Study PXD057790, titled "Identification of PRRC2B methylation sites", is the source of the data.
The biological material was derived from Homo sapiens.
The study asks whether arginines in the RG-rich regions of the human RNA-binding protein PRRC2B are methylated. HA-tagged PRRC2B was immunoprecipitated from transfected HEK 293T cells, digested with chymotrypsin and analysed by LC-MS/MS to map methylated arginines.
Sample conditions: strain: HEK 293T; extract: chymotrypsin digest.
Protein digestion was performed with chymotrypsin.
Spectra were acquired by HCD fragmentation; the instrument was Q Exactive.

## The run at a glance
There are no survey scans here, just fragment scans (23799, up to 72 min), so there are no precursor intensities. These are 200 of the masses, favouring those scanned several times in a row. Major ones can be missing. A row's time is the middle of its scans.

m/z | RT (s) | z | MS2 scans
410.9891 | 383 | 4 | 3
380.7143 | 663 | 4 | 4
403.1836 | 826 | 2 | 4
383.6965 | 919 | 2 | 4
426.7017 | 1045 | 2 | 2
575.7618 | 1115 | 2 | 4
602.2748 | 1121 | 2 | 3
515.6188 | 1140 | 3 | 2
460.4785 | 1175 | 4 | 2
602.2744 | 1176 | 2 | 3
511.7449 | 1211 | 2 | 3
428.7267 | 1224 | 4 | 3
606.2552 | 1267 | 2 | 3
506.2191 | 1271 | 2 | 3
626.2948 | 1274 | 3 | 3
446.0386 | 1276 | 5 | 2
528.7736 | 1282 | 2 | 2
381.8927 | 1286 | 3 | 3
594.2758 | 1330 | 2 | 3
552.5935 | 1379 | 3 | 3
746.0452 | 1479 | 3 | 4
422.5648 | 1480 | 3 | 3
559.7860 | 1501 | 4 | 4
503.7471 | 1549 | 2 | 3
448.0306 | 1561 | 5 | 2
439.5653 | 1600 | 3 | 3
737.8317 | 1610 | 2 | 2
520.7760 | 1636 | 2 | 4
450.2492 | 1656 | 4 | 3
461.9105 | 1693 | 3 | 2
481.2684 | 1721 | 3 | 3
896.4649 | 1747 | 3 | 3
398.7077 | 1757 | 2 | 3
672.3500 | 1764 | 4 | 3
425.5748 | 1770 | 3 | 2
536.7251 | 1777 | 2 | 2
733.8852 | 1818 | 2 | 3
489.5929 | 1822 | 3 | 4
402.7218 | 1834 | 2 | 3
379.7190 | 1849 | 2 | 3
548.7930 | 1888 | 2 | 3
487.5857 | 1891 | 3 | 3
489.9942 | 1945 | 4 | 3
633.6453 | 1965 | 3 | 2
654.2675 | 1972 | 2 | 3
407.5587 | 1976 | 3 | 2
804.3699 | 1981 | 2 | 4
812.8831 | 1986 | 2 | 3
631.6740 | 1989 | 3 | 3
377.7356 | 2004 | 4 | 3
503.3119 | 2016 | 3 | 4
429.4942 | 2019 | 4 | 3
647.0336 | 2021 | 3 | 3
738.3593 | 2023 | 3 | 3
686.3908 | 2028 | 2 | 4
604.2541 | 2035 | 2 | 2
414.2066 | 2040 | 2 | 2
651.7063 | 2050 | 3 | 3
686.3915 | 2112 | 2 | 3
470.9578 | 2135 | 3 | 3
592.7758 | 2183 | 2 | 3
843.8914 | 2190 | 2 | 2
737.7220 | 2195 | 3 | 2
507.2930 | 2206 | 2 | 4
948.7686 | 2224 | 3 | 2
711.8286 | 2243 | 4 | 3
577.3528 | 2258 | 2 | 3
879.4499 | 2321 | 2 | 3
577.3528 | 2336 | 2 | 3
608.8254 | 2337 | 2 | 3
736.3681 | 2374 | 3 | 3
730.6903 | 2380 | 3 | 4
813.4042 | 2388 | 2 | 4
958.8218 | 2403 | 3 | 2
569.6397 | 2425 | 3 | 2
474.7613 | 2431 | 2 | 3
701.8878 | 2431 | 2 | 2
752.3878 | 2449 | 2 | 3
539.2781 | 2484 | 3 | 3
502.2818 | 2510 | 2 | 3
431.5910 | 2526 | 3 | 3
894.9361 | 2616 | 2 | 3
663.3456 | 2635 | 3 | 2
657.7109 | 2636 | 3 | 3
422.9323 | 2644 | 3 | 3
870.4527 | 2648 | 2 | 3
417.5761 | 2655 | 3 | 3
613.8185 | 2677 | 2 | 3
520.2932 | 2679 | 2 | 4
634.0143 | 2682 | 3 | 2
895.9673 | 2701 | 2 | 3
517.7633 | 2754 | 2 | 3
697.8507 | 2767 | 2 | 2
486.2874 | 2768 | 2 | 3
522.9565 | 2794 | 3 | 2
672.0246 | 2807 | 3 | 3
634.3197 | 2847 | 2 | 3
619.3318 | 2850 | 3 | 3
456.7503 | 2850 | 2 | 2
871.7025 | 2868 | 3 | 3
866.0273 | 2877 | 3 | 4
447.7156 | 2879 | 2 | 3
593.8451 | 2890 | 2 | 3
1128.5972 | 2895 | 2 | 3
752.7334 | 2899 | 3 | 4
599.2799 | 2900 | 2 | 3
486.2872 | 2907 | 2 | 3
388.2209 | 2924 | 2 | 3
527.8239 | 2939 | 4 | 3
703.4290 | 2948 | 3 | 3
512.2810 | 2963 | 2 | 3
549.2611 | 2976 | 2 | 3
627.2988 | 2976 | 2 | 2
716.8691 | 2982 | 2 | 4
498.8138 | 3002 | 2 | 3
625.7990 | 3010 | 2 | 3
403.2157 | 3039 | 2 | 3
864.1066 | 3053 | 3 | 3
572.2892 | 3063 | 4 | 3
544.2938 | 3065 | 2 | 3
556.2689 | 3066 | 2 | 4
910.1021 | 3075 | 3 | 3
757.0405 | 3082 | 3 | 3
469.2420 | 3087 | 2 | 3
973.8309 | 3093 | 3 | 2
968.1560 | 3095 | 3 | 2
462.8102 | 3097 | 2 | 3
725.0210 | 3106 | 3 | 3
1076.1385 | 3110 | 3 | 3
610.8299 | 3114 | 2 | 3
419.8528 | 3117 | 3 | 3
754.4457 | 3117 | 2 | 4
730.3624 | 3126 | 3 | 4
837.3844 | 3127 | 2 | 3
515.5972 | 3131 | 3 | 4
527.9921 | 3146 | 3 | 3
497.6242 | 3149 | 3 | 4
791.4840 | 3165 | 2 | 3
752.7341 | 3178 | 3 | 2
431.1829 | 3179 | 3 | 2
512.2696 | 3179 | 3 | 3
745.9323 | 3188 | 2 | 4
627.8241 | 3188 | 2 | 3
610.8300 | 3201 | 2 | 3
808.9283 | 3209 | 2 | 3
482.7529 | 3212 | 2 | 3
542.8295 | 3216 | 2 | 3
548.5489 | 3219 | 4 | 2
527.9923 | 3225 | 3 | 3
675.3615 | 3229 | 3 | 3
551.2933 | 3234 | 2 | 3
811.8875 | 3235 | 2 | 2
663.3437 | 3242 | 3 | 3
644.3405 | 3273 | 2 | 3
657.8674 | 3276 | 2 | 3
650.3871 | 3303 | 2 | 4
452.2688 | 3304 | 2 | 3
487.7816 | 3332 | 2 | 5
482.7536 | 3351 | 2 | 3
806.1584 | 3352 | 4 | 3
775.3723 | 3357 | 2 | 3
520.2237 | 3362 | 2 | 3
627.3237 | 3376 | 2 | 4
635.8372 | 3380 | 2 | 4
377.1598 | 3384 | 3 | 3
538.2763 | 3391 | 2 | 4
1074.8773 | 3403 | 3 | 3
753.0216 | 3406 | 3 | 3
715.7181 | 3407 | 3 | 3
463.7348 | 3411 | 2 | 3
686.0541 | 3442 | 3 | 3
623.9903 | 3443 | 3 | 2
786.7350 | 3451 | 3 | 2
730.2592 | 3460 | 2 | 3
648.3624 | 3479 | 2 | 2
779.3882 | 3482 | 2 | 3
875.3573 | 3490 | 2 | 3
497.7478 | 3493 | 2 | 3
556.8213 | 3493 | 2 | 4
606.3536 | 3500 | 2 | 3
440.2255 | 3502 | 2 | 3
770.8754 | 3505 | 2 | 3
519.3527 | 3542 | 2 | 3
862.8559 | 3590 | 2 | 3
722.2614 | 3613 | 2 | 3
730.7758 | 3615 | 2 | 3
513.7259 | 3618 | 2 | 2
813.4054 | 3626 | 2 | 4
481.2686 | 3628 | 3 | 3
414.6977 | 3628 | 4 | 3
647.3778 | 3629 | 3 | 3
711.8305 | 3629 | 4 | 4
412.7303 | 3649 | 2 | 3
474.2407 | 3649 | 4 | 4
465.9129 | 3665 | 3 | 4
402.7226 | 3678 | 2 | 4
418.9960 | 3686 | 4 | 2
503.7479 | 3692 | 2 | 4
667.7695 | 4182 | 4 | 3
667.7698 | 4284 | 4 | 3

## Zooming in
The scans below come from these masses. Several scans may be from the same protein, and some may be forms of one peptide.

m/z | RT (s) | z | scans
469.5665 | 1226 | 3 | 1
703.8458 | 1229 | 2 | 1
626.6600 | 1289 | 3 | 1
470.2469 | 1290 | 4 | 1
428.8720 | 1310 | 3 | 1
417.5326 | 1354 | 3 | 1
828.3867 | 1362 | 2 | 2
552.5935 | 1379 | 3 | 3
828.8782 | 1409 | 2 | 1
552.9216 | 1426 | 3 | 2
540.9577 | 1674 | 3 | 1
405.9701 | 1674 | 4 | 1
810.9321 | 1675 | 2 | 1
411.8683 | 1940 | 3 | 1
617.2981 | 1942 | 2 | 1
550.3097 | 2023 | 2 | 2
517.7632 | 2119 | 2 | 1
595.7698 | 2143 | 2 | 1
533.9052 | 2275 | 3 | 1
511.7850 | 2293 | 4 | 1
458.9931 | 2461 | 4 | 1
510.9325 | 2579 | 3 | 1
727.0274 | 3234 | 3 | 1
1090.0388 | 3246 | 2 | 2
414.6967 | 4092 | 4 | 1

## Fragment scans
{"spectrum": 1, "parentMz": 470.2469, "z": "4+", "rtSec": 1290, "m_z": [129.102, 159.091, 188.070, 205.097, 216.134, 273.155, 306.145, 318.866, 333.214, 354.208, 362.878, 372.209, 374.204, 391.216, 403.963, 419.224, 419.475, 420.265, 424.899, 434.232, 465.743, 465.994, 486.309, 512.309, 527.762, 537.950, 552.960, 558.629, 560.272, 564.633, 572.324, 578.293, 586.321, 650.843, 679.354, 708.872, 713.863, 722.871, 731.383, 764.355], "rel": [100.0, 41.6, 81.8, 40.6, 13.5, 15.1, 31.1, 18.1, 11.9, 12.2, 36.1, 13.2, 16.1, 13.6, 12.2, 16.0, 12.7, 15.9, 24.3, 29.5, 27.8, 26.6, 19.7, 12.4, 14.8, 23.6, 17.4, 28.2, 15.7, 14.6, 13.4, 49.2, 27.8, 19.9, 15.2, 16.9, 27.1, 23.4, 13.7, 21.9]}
Call: RITTRKTPC[Carbamidomethyl]GEGSKTW
Reliability: 99%
Close rivals: none
Explained peaks:
y1	205.097
y2	306.145
y5	578.293
y7	764.355
b8^3	318.866
b9^3	372.209
b10^2	586.321
b10^3	391.216
b11^2	650.843
b12^2	679.354
b13^2	722.871
b15^3	558.629
b7-H2O^2	420.265
b13-H2O^2	713.863
p-H2O^4	465.743
p-NH3^4	465.994
int. SK	216.134
int. GSK	273.155
int. GSKT	374.204
imm. W	159.091

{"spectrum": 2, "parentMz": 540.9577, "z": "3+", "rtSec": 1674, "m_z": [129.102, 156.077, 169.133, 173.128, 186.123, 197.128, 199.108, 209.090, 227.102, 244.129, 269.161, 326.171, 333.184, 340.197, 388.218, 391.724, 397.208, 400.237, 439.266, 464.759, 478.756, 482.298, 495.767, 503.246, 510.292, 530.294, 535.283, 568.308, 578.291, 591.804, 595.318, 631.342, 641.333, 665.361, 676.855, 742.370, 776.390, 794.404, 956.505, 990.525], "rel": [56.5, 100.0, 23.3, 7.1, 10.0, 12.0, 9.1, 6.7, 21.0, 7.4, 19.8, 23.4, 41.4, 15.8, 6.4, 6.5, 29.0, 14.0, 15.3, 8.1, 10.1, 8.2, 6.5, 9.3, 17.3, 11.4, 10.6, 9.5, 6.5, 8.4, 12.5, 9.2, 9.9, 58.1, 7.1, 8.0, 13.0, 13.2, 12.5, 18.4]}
Call: KDTGKTPVEPEVAIH
Reliability: 99%
Close rivals: none
Explained peaks:
y1	156.077
y2	269.161
y3	340.197
y4	439.266
y5	568.308
y6	665.361
y6^2	333.184
y7	794.404
y9	990.525
y9^2	495.767
b2	244.129
b5	530.294
b6	631.342
b9	956.505
b9^2	478.756
b11^2	591.804
b12^2	641.333
b13^2	676.855
y7-H2O	776.390
b2-NH3	227.102
p-NH3^3	535.283
int. PV-CO	169.133
int. GK	186.123
int. PV	197.128
int. TP	199.108
int. PVE	326.171
int. TGKT	388.218
int. PEVA	397.208
int. PEVAI	510.292

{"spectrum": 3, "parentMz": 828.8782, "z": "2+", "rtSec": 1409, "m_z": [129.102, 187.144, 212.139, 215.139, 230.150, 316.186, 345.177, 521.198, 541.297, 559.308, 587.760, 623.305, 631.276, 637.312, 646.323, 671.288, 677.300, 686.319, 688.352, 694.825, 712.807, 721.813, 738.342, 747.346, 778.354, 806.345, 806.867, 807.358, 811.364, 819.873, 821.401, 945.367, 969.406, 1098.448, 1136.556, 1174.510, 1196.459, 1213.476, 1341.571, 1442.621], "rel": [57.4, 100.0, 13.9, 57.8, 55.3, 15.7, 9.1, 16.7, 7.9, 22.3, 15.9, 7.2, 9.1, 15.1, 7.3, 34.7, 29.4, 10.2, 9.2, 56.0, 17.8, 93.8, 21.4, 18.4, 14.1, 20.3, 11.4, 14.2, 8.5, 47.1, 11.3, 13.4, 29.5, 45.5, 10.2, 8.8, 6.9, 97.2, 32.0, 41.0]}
Call: TLTKDEYERHN[Deamidated]SY
Reliability: 99%
Close rivals: none
Explained peaks:
y4	521.198
y5	677.300
y6	806.345
y7	969.406
y8	1098.448
y9	1213.476
y10	1341.571
y10^2	671.288
y11	1442.621
y11^2	721.813
y12^2	778.354
b2	215.139
b3	316.186
b5	559.308
b6	688.352
b9	1136.556
b10^2	637.312
b11^2	694.825
b12^2	738.342
y9-NH3	1196.459
y11-H2O^2	712.807
b5-H2O	541.297
b11-NH3^2	686.319
a2	187.144
p-H2O^2	819.873
int. TK-H2O	212.139
int. TK	230.150
int. TKD	345.177

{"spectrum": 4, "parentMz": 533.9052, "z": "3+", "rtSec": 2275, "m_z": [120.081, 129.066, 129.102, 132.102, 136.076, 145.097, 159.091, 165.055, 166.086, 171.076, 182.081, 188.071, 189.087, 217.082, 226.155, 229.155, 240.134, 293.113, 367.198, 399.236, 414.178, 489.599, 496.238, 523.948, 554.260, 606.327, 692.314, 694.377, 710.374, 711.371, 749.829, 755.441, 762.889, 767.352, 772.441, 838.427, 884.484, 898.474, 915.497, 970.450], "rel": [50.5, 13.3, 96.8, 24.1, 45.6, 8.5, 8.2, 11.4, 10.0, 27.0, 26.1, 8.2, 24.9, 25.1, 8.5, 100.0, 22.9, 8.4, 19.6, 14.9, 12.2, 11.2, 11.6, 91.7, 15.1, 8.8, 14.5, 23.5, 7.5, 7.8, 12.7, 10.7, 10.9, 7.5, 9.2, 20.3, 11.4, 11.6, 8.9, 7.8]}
Call: TDFEHMETIEKGY
Reliability: 99%
Close rivals: none
Explained peaks:
y1	182.081
y3	367.198
y4	496.238
y6	710.374
y8	970.450
y9^2	554.260
y11^2	692.314
y12^2	749.829
b2	217.082
a2	189.087
int. FEH	414.178
imm. F	120.081
imm. Y	136.076

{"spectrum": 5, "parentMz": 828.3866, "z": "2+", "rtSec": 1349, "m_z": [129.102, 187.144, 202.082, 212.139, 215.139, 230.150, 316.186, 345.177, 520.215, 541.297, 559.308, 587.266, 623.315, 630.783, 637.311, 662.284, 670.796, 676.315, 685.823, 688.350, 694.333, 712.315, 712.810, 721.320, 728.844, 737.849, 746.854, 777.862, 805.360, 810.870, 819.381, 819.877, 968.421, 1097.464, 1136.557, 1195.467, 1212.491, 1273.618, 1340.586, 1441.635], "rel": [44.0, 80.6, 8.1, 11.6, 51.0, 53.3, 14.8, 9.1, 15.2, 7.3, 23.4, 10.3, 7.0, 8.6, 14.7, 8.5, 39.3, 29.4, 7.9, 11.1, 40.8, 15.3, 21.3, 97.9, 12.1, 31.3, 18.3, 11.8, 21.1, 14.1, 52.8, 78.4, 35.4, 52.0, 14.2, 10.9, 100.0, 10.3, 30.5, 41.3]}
Relative to scan 3, the neutral mass is about 0.98 Da lighter. Shared peaks include that scan's b2, b3, b5, b6, b9 and b10^2. Moved by the same mass, divided by the ion's charge: that scan's b11^2 to 694.333, b12^2 to 737.849, y4 to 520.215, y5 to 676.315, y6 to 805.360.
Call: TLTKDEYERHNSY
Reliability: 99%
Close rivals: none
Explained peaks:
y4	520.215
y5	676.315
y6	805.360
y7	968.421
y8	1097.464
y9	1212.491
y10	1340.586
y10^2	670.796
y11	1441.635
y11^2	721.320
y12^2	777.862
b2	215.139
b3	316.186
b5	559.308
b6	688.350
b9	1136.557
b10	1273.618
b10^2	637.311
b11^2	694.333
b12^2	737.849
y9-NH3	1195.467
y10-NH3^2	662.284
y11-H2O^2	712.315
y11-NH3^2	712.810
b5-H2O	541.297
b11-NH3^2	685.823
b12-H2O^2	728.844
a2	187.144
p-H2O^2	819.381
p-NH3^2	819.877
int. NS	202.082
int. TK-H2O	212.139
int. TK	230.150
int. TKD	345.177

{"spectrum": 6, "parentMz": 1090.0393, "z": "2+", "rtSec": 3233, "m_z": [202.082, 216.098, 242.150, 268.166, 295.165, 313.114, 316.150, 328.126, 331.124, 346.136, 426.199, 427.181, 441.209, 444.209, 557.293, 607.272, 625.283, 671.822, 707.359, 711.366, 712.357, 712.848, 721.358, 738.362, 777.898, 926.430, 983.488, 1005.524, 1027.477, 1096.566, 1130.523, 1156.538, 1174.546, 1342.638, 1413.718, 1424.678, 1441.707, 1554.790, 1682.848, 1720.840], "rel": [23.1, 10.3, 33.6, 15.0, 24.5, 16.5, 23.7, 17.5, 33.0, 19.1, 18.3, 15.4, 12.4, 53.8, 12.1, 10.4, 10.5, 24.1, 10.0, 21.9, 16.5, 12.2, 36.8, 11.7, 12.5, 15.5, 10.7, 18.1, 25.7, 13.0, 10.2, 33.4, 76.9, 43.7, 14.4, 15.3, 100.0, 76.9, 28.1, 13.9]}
Call: NSGSLSSGVHTFPAVLQSDLY
Reliability: 99%
Close rivals: none
Explained peaks:
y2	295.165
y5	625.283
y6	738.362
y9	1005.524
y16	1720.840
b2	202.082
b4	346.136
b10	926.430
b11	1027.477
b12	1174.546
b14	1342.638
b14^2	671.822
b15	1441.707
b15^2	721.358
b16	1554.790
b16^2	777.898
b17	1682.848
y5-H2O	607.272
b4-H2O	328.126
b5-H2O	441.209
b12-H2O	1156.538
b15-NH3	1424.678
b15-H2O^2	712.357
b15-NH3^2	712.848
a15	1413.718
int. QS	216.098
int. LQ	242.150
int. PAV	268.166
int. QSD-H2O	313.114
int. SDL	316.150
int. QSD	331.124
int. LQSD	444.209

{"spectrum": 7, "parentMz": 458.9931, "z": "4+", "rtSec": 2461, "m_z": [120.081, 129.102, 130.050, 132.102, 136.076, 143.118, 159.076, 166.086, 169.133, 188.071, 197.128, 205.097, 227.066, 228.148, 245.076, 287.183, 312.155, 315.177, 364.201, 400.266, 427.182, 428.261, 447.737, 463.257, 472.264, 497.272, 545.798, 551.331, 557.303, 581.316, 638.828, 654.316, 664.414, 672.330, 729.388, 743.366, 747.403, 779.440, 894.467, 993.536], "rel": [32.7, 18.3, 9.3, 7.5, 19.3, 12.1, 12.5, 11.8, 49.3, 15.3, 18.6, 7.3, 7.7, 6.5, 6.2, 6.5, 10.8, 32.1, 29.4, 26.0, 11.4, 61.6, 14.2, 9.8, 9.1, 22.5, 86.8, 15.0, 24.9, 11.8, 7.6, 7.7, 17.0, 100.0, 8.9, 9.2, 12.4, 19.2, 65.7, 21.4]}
Call: RASLEDAPVDDLTRKF
Reliability: 99%
Close rivals: none
Explained peaks:
y1	166.086
y4	551.331
y5	664.414
y6	779.440
y7	894.467
y7^2	447.737
y8	993.536
y8^2	497.272
y9^2	545.798
y9^3	364.201
y10^2	581.316
y11^2	638.828
b2	228.148
b3	315.177
b4	428.261
b5	557.303
b6	672.330
b7	743.366
b6-H2O	654.316
a3	287.183
a4	400.266
int. AS	159.076
int. PV-CO	169.133
int. PV	197.128
int. ED-H2O	227.066
int. ED	245.076
int. PVD	312.155
int. PVDD	427.182
imm. F	120.081

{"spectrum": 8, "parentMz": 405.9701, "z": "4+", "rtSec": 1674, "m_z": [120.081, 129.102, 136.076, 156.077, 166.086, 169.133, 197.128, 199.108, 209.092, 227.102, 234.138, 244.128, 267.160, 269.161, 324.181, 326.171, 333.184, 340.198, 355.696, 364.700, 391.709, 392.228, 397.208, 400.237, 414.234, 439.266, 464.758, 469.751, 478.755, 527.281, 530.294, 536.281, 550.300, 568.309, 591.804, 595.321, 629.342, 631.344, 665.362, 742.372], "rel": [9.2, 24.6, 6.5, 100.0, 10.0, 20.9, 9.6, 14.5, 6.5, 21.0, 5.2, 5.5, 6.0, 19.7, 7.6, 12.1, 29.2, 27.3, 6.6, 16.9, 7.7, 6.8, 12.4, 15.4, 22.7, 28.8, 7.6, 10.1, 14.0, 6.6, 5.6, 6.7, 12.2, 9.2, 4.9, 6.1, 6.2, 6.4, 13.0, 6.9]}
Same neutral mass as scan 2, at another charge and at about the same time. The peaks in common include scan 2's b11^2, y1, y2, y3, y4, y5, y6 and y6^2.
Call: KDTGKTPVEPEVAIH
Reliability: 99%
Close rivals: none
Explained peaks:
y1	156.077
y2	269.161
y3	340.198
y4	439.266
y5	568.309
y6	665.362
y6^2	333.184
b2	244.128
b5	530.294
b6	631.344
b7^2	364.700
b8^2	414.234
b9^2	478.755
b10^2	527.281
b11^2	591.804
y5-H2O	550.300
y6-H2O^2	324.181
b2-NH3	227.102
b7-H2O^2	355.696
b9-H2O^2	469.751
int. PV-CO	169.133
int. PV	197.128
int. TP	199.108
int. PVE	326.171
int. PEVA	397.208

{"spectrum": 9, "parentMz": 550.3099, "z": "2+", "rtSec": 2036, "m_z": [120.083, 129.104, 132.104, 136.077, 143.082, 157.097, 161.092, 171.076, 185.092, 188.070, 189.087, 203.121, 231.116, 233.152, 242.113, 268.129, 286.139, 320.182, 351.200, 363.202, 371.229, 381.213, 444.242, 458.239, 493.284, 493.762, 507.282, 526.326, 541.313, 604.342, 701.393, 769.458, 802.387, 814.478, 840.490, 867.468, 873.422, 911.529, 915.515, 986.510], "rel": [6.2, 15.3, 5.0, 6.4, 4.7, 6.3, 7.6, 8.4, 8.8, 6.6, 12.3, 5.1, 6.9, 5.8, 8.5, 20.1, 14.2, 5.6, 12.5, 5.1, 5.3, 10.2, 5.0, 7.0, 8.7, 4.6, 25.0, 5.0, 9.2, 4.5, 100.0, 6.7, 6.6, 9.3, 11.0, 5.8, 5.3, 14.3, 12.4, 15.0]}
Call: SPTLPAARSSL
Reliability: 99%
Close rivals: none
Explained peaks:
y1	132.104
y6	604.342
y7	701.393
y7^2	351.200
y8	814.478
b2	185.092
b3	286.139
b3-H2O	268.129
b4-H2O	381.213
a2	157.097
int. AA	143.082

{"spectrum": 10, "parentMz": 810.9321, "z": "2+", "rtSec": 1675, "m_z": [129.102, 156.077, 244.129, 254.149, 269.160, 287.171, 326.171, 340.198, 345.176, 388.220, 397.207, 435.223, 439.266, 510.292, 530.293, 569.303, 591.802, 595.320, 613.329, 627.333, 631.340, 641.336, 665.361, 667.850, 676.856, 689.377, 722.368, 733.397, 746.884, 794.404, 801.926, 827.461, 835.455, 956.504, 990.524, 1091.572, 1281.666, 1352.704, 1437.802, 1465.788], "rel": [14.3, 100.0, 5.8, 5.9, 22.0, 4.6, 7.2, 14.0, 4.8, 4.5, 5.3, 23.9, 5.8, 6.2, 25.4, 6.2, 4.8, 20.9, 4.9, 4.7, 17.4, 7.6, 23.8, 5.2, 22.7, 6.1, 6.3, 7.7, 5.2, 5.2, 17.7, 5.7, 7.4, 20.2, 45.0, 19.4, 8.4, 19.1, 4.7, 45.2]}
Same neutral mass as scan 2, in a different charge state and at about the same time. Recurring here: that scan's b13^2, y1, y2, y3, y4, y6, y7 and y9.
Call: KDTGKTPVEPEVAIH
Reliability: 99%
Close rivals: none
Explained peaks:
y1	156.077
y2	269.160
y3	340.198
y4	439.266
y6	665.361
y7	794.404
y9	990.524
y10	1091.572
y13^2	689.377
y14^2	746.884
b2	244.129
b3	345.176
b5	530.293
b6	631.340
b8	827.461
b9	956.504
b11^2	591.802
b12	1281.666
b12^2	641.336
b13	1352.704
b13^2	676.856
b14	1465.788
b14^2	733.397
b6-H2O	613.329
b13-H2O^2	667.850
a14	1437.802
p-H2O^2	801.926
int. TGK	287.171
int. PVE	326.171
int. TGKT	388.220
int. PEVA	397.207
int. PEVAI	510.292

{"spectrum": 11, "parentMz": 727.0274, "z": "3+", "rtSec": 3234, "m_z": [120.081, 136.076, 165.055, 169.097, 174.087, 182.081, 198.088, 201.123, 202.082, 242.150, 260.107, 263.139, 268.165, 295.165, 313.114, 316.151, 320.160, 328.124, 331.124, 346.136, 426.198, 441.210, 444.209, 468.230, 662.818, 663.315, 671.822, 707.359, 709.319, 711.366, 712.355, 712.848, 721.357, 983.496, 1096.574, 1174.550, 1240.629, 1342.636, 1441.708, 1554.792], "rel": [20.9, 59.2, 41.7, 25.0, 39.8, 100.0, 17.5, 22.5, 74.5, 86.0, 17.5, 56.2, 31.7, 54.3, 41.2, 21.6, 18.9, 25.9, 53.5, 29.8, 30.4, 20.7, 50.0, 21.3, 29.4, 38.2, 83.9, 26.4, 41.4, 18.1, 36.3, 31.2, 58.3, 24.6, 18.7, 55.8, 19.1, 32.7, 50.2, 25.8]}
The same neutral mass as scan 6, in a different charge state and at about the same time. Shared peaks include scan 6's b4, b12, b14, b14^2, b15, b15^2, b16 and y2.
Call: NSGSLSSGVHTFPAVLQSDLY
Reliability: 90%
Close rivals: none
Explained peaks:
y1	182.081
y2	295.165
b2	202.082
b4	346.136
b12	1174.550
b14	1342.636
b14^2	671.822
b15	1441.708
b15^2	721.357
b16	1554.792
b4-H2O	328.124
b5-H2O	441.210
b14-H2O^2	662.818
b14-NH3^2	663.315
b15-H2O^2	712.355
b15-NH3^2	712.848
a2	174.087
int. PA	169.097
int. SL	201.123
int. LQ	242.150
int. PAV	268.165
int. QSD-H2O	313.114
int. SDL	316.151
int. QSD	331.124
int. LQSD	444.209
imm. F	120.081
imm. Y	136.076

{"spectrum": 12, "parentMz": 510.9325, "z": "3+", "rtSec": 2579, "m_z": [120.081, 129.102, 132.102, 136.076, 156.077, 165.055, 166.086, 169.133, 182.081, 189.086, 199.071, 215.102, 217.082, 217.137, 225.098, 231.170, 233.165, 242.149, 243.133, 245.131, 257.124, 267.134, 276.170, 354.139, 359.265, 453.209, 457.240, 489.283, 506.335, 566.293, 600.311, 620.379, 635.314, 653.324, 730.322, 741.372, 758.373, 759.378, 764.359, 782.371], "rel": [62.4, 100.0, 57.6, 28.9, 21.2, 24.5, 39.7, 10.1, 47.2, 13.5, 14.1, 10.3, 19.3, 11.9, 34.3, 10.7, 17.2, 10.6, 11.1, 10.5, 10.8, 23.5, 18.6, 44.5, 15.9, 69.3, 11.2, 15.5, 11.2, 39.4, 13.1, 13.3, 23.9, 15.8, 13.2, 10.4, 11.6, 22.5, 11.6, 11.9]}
Call: SHEVLSEENFKVL
Reliability: 99%
Close rivals: none
Explained peaks:
y1	132.102
y2	231.170
y3	359.265
y4	506.335
y5	620.379
b2	225.098
b3	354.139
b4	453.209
b5	566.293
b6	653.324
b7	782.371
b6-H2O	635.314
b7-H2O	764.359
int. SE-CO	189.086
int. SE-H2O	199.071
int. SE	217.082
int. FK	276.170
int. NFKV	489.283
imm. F	120.081

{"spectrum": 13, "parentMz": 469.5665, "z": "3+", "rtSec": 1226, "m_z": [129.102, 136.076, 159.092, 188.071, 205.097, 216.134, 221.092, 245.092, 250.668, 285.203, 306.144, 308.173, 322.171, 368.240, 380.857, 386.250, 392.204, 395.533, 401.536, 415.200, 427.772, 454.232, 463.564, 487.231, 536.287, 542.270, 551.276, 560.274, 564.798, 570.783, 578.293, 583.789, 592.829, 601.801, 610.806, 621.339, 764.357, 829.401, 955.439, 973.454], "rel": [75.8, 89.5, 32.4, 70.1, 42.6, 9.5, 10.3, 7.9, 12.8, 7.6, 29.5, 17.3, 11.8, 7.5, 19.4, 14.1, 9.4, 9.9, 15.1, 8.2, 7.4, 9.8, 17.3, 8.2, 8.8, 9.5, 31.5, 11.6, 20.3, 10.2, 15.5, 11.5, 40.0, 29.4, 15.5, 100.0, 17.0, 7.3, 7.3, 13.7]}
Against scan 1, the neutral mass is about 471.28 Da lighter. Recurring here: scan 1's y1, y2, y5 and y7. Shifted by that mass, divided by the ion's charge: that scan's b11^2 to 415.200 (b7^2 here), b13^2 to 487.231 (b9^2 here).
Call: RKTPC[Carbamidomethyl]GEGSKTW
Reliability: 99%
Close rivals: none
Explained peaks:
y1	205.097
y2	306.144
y5	578.293
y7	764.357
b2	285.203
b3	386.250
b5^2	322.171
b7	829.401
b7^2	415.200
b9	973.454
b9^2	487.231
b10^2	551.276
b11^2	601.801
b3-H2O	368.240
b9-H2O	955.439
b10-H2O^2	542.270
p-H2O^3	463.564
imm. W	159.092

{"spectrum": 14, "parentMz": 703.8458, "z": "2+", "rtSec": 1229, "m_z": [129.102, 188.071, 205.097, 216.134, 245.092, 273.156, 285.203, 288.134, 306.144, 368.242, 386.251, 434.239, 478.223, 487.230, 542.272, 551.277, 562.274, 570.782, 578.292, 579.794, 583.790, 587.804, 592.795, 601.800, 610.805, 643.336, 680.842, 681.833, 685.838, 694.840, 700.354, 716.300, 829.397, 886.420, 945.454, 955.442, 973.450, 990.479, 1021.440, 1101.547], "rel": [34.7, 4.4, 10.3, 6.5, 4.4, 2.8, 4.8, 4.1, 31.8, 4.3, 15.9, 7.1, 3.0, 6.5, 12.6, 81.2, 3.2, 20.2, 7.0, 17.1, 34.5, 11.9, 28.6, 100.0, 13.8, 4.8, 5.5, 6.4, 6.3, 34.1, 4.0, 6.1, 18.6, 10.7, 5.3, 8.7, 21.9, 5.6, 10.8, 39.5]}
The same neutral mass as scan 13, at another charge and at about the same time. Shared peaks include that scan's b7, b9, b9^2, b10^2, b11^2, y1, y2 and y5.
Call: RKTPC[Carbamidomethyl]GEGSKTW
Reliability: 99%
Close rivals: none
Explained peaks:
y1	205.097
y2	306.144
y3	434.239
y5	578.292
y9	1021.440
b2	285.203
b3	386.251
b5	643.336
b6	700.354
b7	829.397
b8	886.420
b9	973.450
b9^2	487.230
b10	1101.547
b10^2	551.277
b11^2	601.800
y2-H2O	288.134
b3-H2O	368.242
b9-H2O	955.442
b9-H2O^2	478.223
b10-H2O^2	542.272
b11-H2O^2	592.795
a9	945.454
p-H2O^2	694.840
int. SK	216.134
int. GSK	273.156

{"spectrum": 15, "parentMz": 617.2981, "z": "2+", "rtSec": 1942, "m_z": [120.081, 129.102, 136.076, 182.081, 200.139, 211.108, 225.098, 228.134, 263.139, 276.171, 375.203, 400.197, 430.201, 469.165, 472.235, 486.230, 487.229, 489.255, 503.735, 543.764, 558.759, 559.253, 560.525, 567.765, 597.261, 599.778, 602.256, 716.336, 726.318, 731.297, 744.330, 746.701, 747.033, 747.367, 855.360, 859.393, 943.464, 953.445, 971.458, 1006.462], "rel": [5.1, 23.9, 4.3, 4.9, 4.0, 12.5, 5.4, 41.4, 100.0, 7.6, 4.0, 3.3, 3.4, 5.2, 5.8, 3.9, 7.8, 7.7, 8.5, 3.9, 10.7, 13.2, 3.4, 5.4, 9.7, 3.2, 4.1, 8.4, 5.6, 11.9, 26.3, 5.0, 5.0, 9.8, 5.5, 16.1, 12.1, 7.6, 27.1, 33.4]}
Call: VQFKEDSHPF
Reliability: 99%
Close rivals: none
Explained peaks:
y2	263.139
y3	400.197
y4	487.229
y5	602.256
y6	731.297
y7	859.393
y7^2	430.201
y8	1006.462
y8^2	503.735
y9^2	567.765
b2	228.134
b3	375.203
b6	747.367
b8	971.458
b8^2	486.230
y9-H2O^2	558.759
y9-NH3^2	559.253
b2-NH3	211.108
b8-H2O	953.445
a2	200.139
a8	943.464
int. SH	225.098
int. FK	276.171
int. EDSH	469.165
imm. F	120.081

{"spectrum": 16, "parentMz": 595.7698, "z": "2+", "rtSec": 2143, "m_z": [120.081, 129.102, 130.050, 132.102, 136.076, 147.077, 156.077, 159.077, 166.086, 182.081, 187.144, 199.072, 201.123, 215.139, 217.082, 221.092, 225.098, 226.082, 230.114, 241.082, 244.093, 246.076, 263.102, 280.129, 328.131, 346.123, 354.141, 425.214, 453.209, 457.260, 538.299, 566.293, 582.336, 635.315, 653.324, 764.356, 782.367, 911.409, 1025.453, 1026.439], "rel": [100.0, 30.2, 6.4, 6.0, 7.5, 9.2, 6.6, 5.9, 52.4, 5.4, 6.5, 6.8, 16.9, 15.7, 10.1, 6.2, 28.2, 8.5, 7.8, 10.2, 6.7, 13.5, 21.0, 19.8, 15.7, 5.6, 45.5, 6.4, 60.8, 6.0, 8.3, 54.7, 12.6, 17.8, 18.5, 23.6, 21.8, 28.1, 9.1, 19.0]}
Compared with scan 12, this peptide measures about 340.25 Da lighter. The peaks in common include scan 12's b2, b3, b4, b5, b6 and b7. Shifted by that mass: that scan's y4 to 166.086 (y1 here), y5 to 280.129 (y2 here).
Call: SHEVLSEENF
Reliability: 99%
Close rivals: none
Explained peaks:
y1	166.086
y2	280.129
b2	225.098
b3	354.141
b4	453.209
b5	566.293
b6	653.324
b7	782.367
b8	911.409
b9	1025.453
y2-NH3	263.102
b6-H2O	635.315
b7-H2O	764.356
a4	425.214
a5	538.299
int. SE-H2O	199.072
int. LS	201.123
int. SE	217.082
int. EN-H2O	226.082
int. EN	244.093
int. SEE	346.123
imm. F	120.081

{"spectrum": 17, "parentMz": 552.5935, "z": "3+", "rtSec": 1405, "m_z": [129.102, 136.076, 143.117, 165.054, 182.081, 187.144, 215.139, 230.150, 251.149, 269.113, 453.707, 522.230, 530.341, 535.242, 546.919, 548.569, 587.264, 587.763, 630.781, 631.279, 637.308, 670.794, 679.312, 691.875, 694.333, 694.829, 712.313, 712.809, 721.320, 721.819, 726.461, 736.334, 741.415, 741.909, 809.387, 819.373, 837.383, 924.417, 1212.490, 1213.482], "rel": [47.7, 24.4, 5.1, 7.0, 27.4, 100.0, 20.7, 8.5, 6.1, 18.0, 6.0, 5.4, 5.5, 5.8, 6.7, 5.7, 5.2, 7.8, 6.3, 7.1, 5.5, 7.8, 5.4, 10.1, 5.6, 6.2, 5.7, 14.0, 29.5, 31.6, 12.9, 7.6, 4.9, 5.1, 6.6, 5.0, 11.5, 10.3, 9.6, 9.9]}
Same neutral mass as scan 5, at another charge. The peaks in common include scan 5's b2, b10^2, b11^2, y9, y10^2 and y11^2.
Call: TLTKDEYERHNSY
Reliability: 99%
Close rivals: none
Explained peaks:
y1	182.081
y2	269.113
y9	1212.490
y10^2	670.794
y11^2	721.320
b2	215.139
b10^2	637.308
b11^2	694.333
y11-H2O^2	712.313
y11-NH3^2	712.809
a2	187.144
p-NH3^3	546.919
int. TK	230.150
imm. Y	136.076
b11^2 M+1	694.829
y11^2 M+1	721.819

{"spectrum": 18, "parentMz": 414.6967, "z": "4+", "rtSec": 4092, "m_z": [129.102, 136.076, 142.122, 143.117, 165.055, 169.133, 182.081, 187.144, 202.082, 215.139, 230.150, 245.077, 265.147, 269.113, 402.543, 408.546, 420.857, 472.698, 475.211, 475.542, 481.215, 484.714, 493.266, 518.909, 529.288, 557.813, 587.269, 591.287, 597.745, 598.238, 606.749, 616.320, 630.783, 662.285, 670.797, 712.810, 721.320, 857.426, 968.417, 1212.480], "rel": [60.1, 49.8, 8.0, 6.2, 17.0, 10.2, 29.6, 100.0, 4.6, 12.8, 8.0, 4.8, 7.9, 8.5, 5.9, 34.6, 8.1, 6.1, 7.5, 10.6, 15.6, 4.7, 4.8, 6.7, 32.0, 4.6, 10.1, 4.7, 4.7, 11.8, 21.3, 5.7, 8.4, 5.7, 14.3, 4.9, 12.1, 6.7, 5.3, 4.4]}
The same neutral mass as scan 5, at another charge, but 46 min later. The peaks in common include scan 5's b2, y7, y9, y10^2 and y11^2.
Call: TLTKDEYERHNSY
Reliability: 99%
Close rivals: none
Explained peaks:
y1	182.081
y2	269.113
y7	968.417
y7^2	484.714
y9	1212.480
y9^2	606.749
y10^2	670.797
y11^2	721.320
y11^3	481.215
y12^3	518.909
b2	215.139
y9-H2O^2	597.745
y9-NH3^2	598.238
y10-NH3^2	662.285
y11-NH3^2	712.810
a2	187.144
int. NS	202.082
int. TK	230.150
int. DE	245.077
imm. Y	136.076

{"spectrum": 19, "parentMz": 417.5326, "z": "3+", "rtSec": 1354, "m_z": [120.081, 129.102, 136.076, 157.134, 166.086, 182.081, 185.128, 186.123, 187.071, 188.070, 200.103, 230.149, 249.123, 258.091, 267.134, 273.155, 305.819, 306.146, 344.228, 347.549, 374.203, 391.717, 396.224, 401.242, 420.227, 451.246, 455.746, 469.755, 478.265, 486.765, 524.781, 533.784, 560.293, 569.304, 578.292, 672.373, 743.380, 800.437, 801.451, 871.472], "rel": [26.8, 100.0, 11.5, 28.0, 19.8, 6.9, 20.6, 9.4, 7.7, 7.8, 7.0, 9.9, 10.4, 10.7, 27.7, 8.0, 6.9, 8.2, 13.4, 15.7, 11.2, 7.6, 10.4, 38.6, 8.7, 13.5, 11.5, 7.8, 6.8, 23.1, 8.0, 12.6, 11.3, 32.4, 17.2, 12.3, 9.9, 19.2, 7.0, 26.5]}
Compared with scan 14, the neutral mass is about 156.10 Da lighter. Recurring here: that scan's y2 and y5. Moved by the same mass: scan 14's b3 to 230.149 (b2 here).
Call: KTPC[Carbamidomethyl]GEGSKTW
Reliability: 90%
Close rivals: none
Explained peaks:
y2	306.146
y5	578.292
b2	230.149
y5-H2O	560.293

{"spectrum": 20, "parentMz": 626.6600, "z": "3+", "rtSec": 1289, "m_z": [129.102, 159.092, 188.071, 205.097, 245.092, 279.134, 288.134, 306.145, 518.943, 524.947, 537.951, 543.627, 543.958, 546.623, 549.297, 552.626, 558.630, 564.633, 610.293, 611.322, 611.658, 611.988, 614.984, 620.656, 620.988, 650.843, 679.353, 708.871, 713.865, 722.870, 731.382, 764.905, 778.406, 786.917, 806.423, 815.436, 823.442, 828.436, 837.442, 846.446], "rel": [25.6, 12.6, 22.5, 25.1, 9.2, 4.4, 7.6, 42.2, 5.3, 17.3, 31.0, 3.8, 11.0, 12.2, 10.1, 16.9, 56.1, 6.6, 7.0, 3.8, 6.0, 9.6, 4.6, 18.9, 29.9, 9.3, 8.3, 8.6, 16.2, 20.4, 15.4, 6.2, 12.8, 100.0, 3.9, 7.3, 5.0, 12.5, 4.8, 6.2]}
The same neutral mass as scan 1, in a different charge state and at about the same time. Shared peaks include scan 1's b11^2, b12^2, b13^2, y1 and y2.
Call: RITTRKTPC[Carbamidomethyl]GEGSKTW
Reliability: 90%
Close rivals: none
Explained peaks:
y1	205.097
y2	306.145
b11^2	650.843
b12^2	679.353
b13^2	722.870
b14^2	786.917
b15^2	837.442
y2-H2O	288.134
b9-NH3^2	549.297
b13-H2O^2	713.865
b14-NH3^2	778.406
b15-H2O^2	828.436
p-H2O^3	620.656
p-NH3^3	620.988
imm. W	159.092

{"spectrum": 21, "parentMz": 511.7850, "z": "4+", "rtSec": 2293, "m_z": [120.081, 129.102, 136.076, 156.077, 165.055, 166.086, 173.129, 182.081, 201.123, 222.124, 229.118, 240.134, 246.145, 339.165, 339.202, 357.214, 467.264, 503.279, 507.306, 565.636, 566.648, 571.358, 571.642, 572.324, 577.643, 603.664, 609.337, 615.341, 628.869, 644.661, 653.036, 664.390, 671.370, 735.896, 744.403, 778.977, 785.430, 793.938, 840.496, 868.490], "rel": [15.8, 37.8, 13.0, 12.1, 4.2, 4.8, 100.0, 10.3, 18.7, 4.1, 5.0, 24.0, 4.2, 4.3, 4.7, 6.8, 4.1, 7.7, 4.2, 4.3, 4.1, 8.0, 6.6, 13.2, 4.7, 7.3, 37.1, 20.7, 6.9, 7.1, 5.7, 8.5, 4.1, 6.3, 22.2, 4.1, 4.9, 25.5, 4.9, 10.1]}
Call: SLEKVC[Carbamidomethyl]ADLIRGAKEKNL
Reliability: 99%
Close rivals: none
Explained peaks:
y2	246.145
y4	503.279
y10^2	571.358
y11^2	628.869
y12^2	664.390
y13^2	744.403
y14^2	793.938
y15^3	572.324
y16^3	615.341
y17^3	653.036
b2	201.123
y2-NH3	229.118
y3-NH3	357.214
y13-NH3^2	735.896
y14-NH3^2	785.430
a2	173.129

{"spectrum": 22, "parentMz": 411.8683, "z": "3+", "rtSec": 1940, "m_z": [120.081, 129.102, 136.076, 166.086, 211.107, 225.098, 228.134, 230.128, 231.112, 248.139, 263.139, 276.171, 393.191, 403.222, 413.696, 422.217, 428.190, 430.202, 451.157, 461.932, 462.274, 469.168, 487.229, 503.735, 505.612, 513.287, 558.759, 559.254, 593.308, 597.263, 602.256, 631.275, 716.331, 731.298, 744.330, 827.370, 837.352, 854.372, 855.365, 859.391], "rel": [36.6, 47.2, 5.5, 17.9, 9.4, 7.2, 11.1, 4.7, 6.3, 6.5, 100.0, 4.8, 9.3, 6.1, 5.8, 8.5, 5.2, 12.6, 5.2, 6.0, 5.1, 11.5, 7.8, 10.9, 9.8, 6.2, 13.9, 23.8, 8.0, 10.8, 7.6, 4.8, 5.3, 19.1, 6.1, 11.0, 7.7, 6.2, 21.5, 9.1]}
The same neutral mass as scan 15, in a different charge state and at about the same time. Recurring here: scan 15's b2, y2, y4, y5, y6, y7, y7^2 and y8^2.
Call: VQFKEDSHPF
Reliability: 99%
Close rivals: none
Explained peaks:
y1	166.086
y2	263.139
y4	487.229
y5	602.256
y6	731.298
y7	859.391
y7^2	430.202
y8^2	503.735
b2	228.134
y9-H2O^2	558.759
y9-NH3^2	559.254
b2-NH3	211.107
int. SH	225.098
int. FK	276.171
int. EDSH	469.168
imm. F	120.081

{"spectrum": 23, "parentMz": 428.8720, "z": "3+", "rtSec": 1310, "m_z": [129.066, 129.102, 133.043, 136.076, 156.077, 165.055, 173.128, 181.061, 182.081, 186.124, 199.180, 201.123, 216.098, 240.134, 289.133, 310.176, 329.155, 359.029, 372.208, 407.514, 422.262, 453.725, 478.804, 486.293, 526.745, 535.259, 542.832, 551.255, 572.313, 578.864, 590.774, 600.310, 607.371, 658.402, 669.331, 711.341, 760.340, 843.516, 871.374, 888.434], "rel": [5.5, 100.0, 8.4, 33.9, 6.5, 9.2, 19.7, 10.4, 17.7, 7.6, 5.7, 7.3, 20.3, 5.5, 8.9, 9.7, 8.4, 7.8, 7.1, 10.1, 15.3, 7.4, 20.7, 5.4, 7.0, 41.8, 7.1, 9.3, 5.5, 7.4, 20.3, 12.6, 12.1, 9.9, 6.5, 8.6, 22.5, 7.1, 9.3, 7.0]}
Call: SQSERNLC[Carbamidomethyl]KY
Reliability: 85%
Close rivals: none
Explained peaks:
y1	182.081
y2	310.176
y8^2	535.259
b2	216.098
y8-NH3^2	526.745
y9-NH3^2	590.774
imm. C(cam)	133.043
imm. Y	136.076

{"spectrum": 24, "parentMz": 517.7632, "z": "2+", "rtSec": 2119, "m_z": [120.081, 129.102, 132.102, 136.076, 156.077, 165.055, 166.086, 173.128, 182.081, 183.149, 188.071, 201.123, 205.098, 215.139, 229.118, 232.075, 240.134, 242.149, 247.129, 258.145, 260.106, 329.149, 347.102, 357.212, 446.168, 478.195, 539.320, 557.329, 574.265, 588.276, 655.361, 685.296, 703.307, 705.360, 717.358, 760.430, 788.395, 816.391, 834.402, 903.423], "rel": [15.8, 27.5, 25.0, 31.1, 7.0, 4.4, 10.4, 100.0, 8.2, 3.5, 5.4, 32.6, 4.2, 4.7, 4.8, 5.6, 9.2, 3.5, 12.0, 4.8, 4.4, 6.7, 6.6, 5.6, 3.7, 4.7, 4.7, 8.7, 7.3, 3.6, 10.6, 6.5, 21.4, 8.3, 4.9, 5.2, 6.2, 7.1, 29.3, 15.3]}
Call: SLEKVC[Carbamidomethyl]ADL
Reliability: 99%
Close rivals: none
Explained peaks:
y1	132.102
y2	247.129
y4	478.195
y6	705.360
y7	834.402
b2	201.123
b5	557.329
b6	717.358
b7	788.395
b8	903.423
y2-H2O	229.118
y7-H2O	816.391
b5-H2O	539.320
a2	173.128
int. C[Carbamidomethyl]A	232.075
int. EK-H2O	240.134
int. EK	258.145
int. VC[Carbamidomethyl]	260.106
int. C[Carbamidomethyl]AD	347.102
int. EKV	357.212
int. VC[Carbamidomethyl]AD	446.168

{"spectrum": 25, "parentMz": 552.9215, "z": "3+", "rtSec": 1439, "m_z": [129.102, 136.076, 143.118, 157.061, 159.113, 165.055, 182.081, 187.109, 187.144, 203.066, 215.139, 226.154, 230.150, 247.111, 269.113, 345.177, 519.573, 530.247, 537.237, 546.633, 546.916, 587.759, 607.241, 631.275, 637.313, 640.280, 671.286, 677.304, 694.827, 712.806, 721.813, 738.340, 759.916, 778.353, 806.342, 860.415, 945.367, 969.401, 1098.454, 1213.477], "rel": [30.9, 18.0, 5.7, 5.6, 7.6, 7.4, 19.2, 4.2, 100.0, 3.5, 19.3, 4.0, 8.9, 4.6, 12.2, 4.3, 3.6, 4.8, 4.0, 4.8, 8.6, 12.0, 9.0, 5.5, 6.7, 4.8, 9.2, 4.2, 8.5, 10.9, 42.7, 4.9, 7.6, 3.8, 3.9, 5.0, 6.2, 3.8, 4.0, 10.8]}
Same neutral mass as scan 3, at another charge and at about the same time. The peaks in common include scan 3's y5, y6, y7, y8, y9, y10^2, y11^2 and y12^2.
Call: TLTKDEYERHN[Deamidated]SY
Reliability: 99%
Close rivals: none
Explained peaks:
y1	182.081
y2	269.113
y5	677.304
y6	806.342
y7	969.401
y8	1098.454
y9	1213.477
y9^2	607.241
y10^2	671.286
y11^2	721.813
y12^2	778.353
b2	215.139
b10^2	637.313
b11^2	694.827
b12^2	738.340
y11-H2O^2	712.806
a2	187.144
p-H2O^3	546.916
int. N[Deamidated]S	203.066
int. TK	230.150
int. TKD	345.177
imm. Y	136.076

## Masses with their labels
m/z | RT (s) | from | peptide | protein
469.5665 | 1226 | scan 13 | RKTPC[Carbamidomethyl]GEGSKTW | RPS20
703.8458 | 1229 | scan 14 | RKTPC[Carbamidomethyl]GEGSKTW | RPS20
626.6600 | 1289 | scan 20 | RITTRKTPC[Carbamidomethyl]GEGSKTW | RPS20
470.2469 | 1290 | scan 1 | RITTRKTPC[Carbamidomethyl]GEGSKTW | RPS20
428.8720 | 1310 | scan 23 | SQSERNLC[Carbamidomethyl]KY | ZC3HAV1
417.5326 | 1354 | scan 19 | KTPC[Carbamidomethyl]GEGSKTW | RPS20
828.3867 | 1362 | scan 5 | TLTKDEYERHNSY | -
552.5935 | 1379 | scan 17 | TLTKDEYERHNSY | -
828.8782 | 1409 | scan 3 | TLTKDEYERHN[Deamidated]SY | -
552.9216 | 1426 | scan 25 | TLTKDEYERHN[Deamidated]SY | -
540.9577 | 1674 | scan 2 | KDTGKTPVEPEVAIH | RPS20
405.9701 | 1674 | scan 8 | KDTGKTPVEPEVAIH | RPS20
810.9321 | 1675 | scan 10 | KDTGKTPVEPEVAIH | RPS20
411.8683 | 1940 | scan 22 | VQFKEDSHPF | RPA3
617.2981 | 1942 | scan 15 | VQFKEDSHPF | RPA3
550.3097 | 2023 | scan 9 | SPTLPAARSSL | ZC3HAV1
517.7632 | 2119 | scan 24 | SLEKVC[Carbamidomethyl]ADL | RPS20
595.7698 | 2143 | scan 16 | SHEVLSEENF | ZC3HAV1
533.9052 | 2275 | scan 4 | TDFEHMETIEKGY | ZC3HAV1
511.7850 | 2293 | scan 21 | SLEKVC[Carbamidomethyl]ADLIRGAKEKNL | RPS20
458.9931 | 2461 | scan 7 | RASLEDAPVDDLTRKF | ZC3HAV1
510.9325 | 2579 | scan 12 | SHEVLSEENFKVL | ZC3HAV1
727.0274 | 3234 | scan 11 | NSGSLSSGVHTFPAVLQSDLY | -
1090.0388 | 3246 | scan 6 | NSGSLSSGVHTFPAVLQSDLY | -
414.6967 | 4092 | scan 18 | TLTKDEYERHNSY | -

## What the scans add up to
- Scans 1, 2, 8, 10, 13, 14, 19, 20, 21 and 24: 6 peptides of Small ribosomal subunit protein uS10 (RPS20, P60866). These scans cover residues 4-18, 31-48 and 62-77 of its 119 residues.
- Scans 4, 7, 9, 12, 16 and 23: 6 peptides of Zinc finger CCCH-type antiviral protein 1 (ZC3HAV1, Q7Z2W4). These scans cover residues 99-121, 282-297, 378-388 and 547-559 of its 902 residues.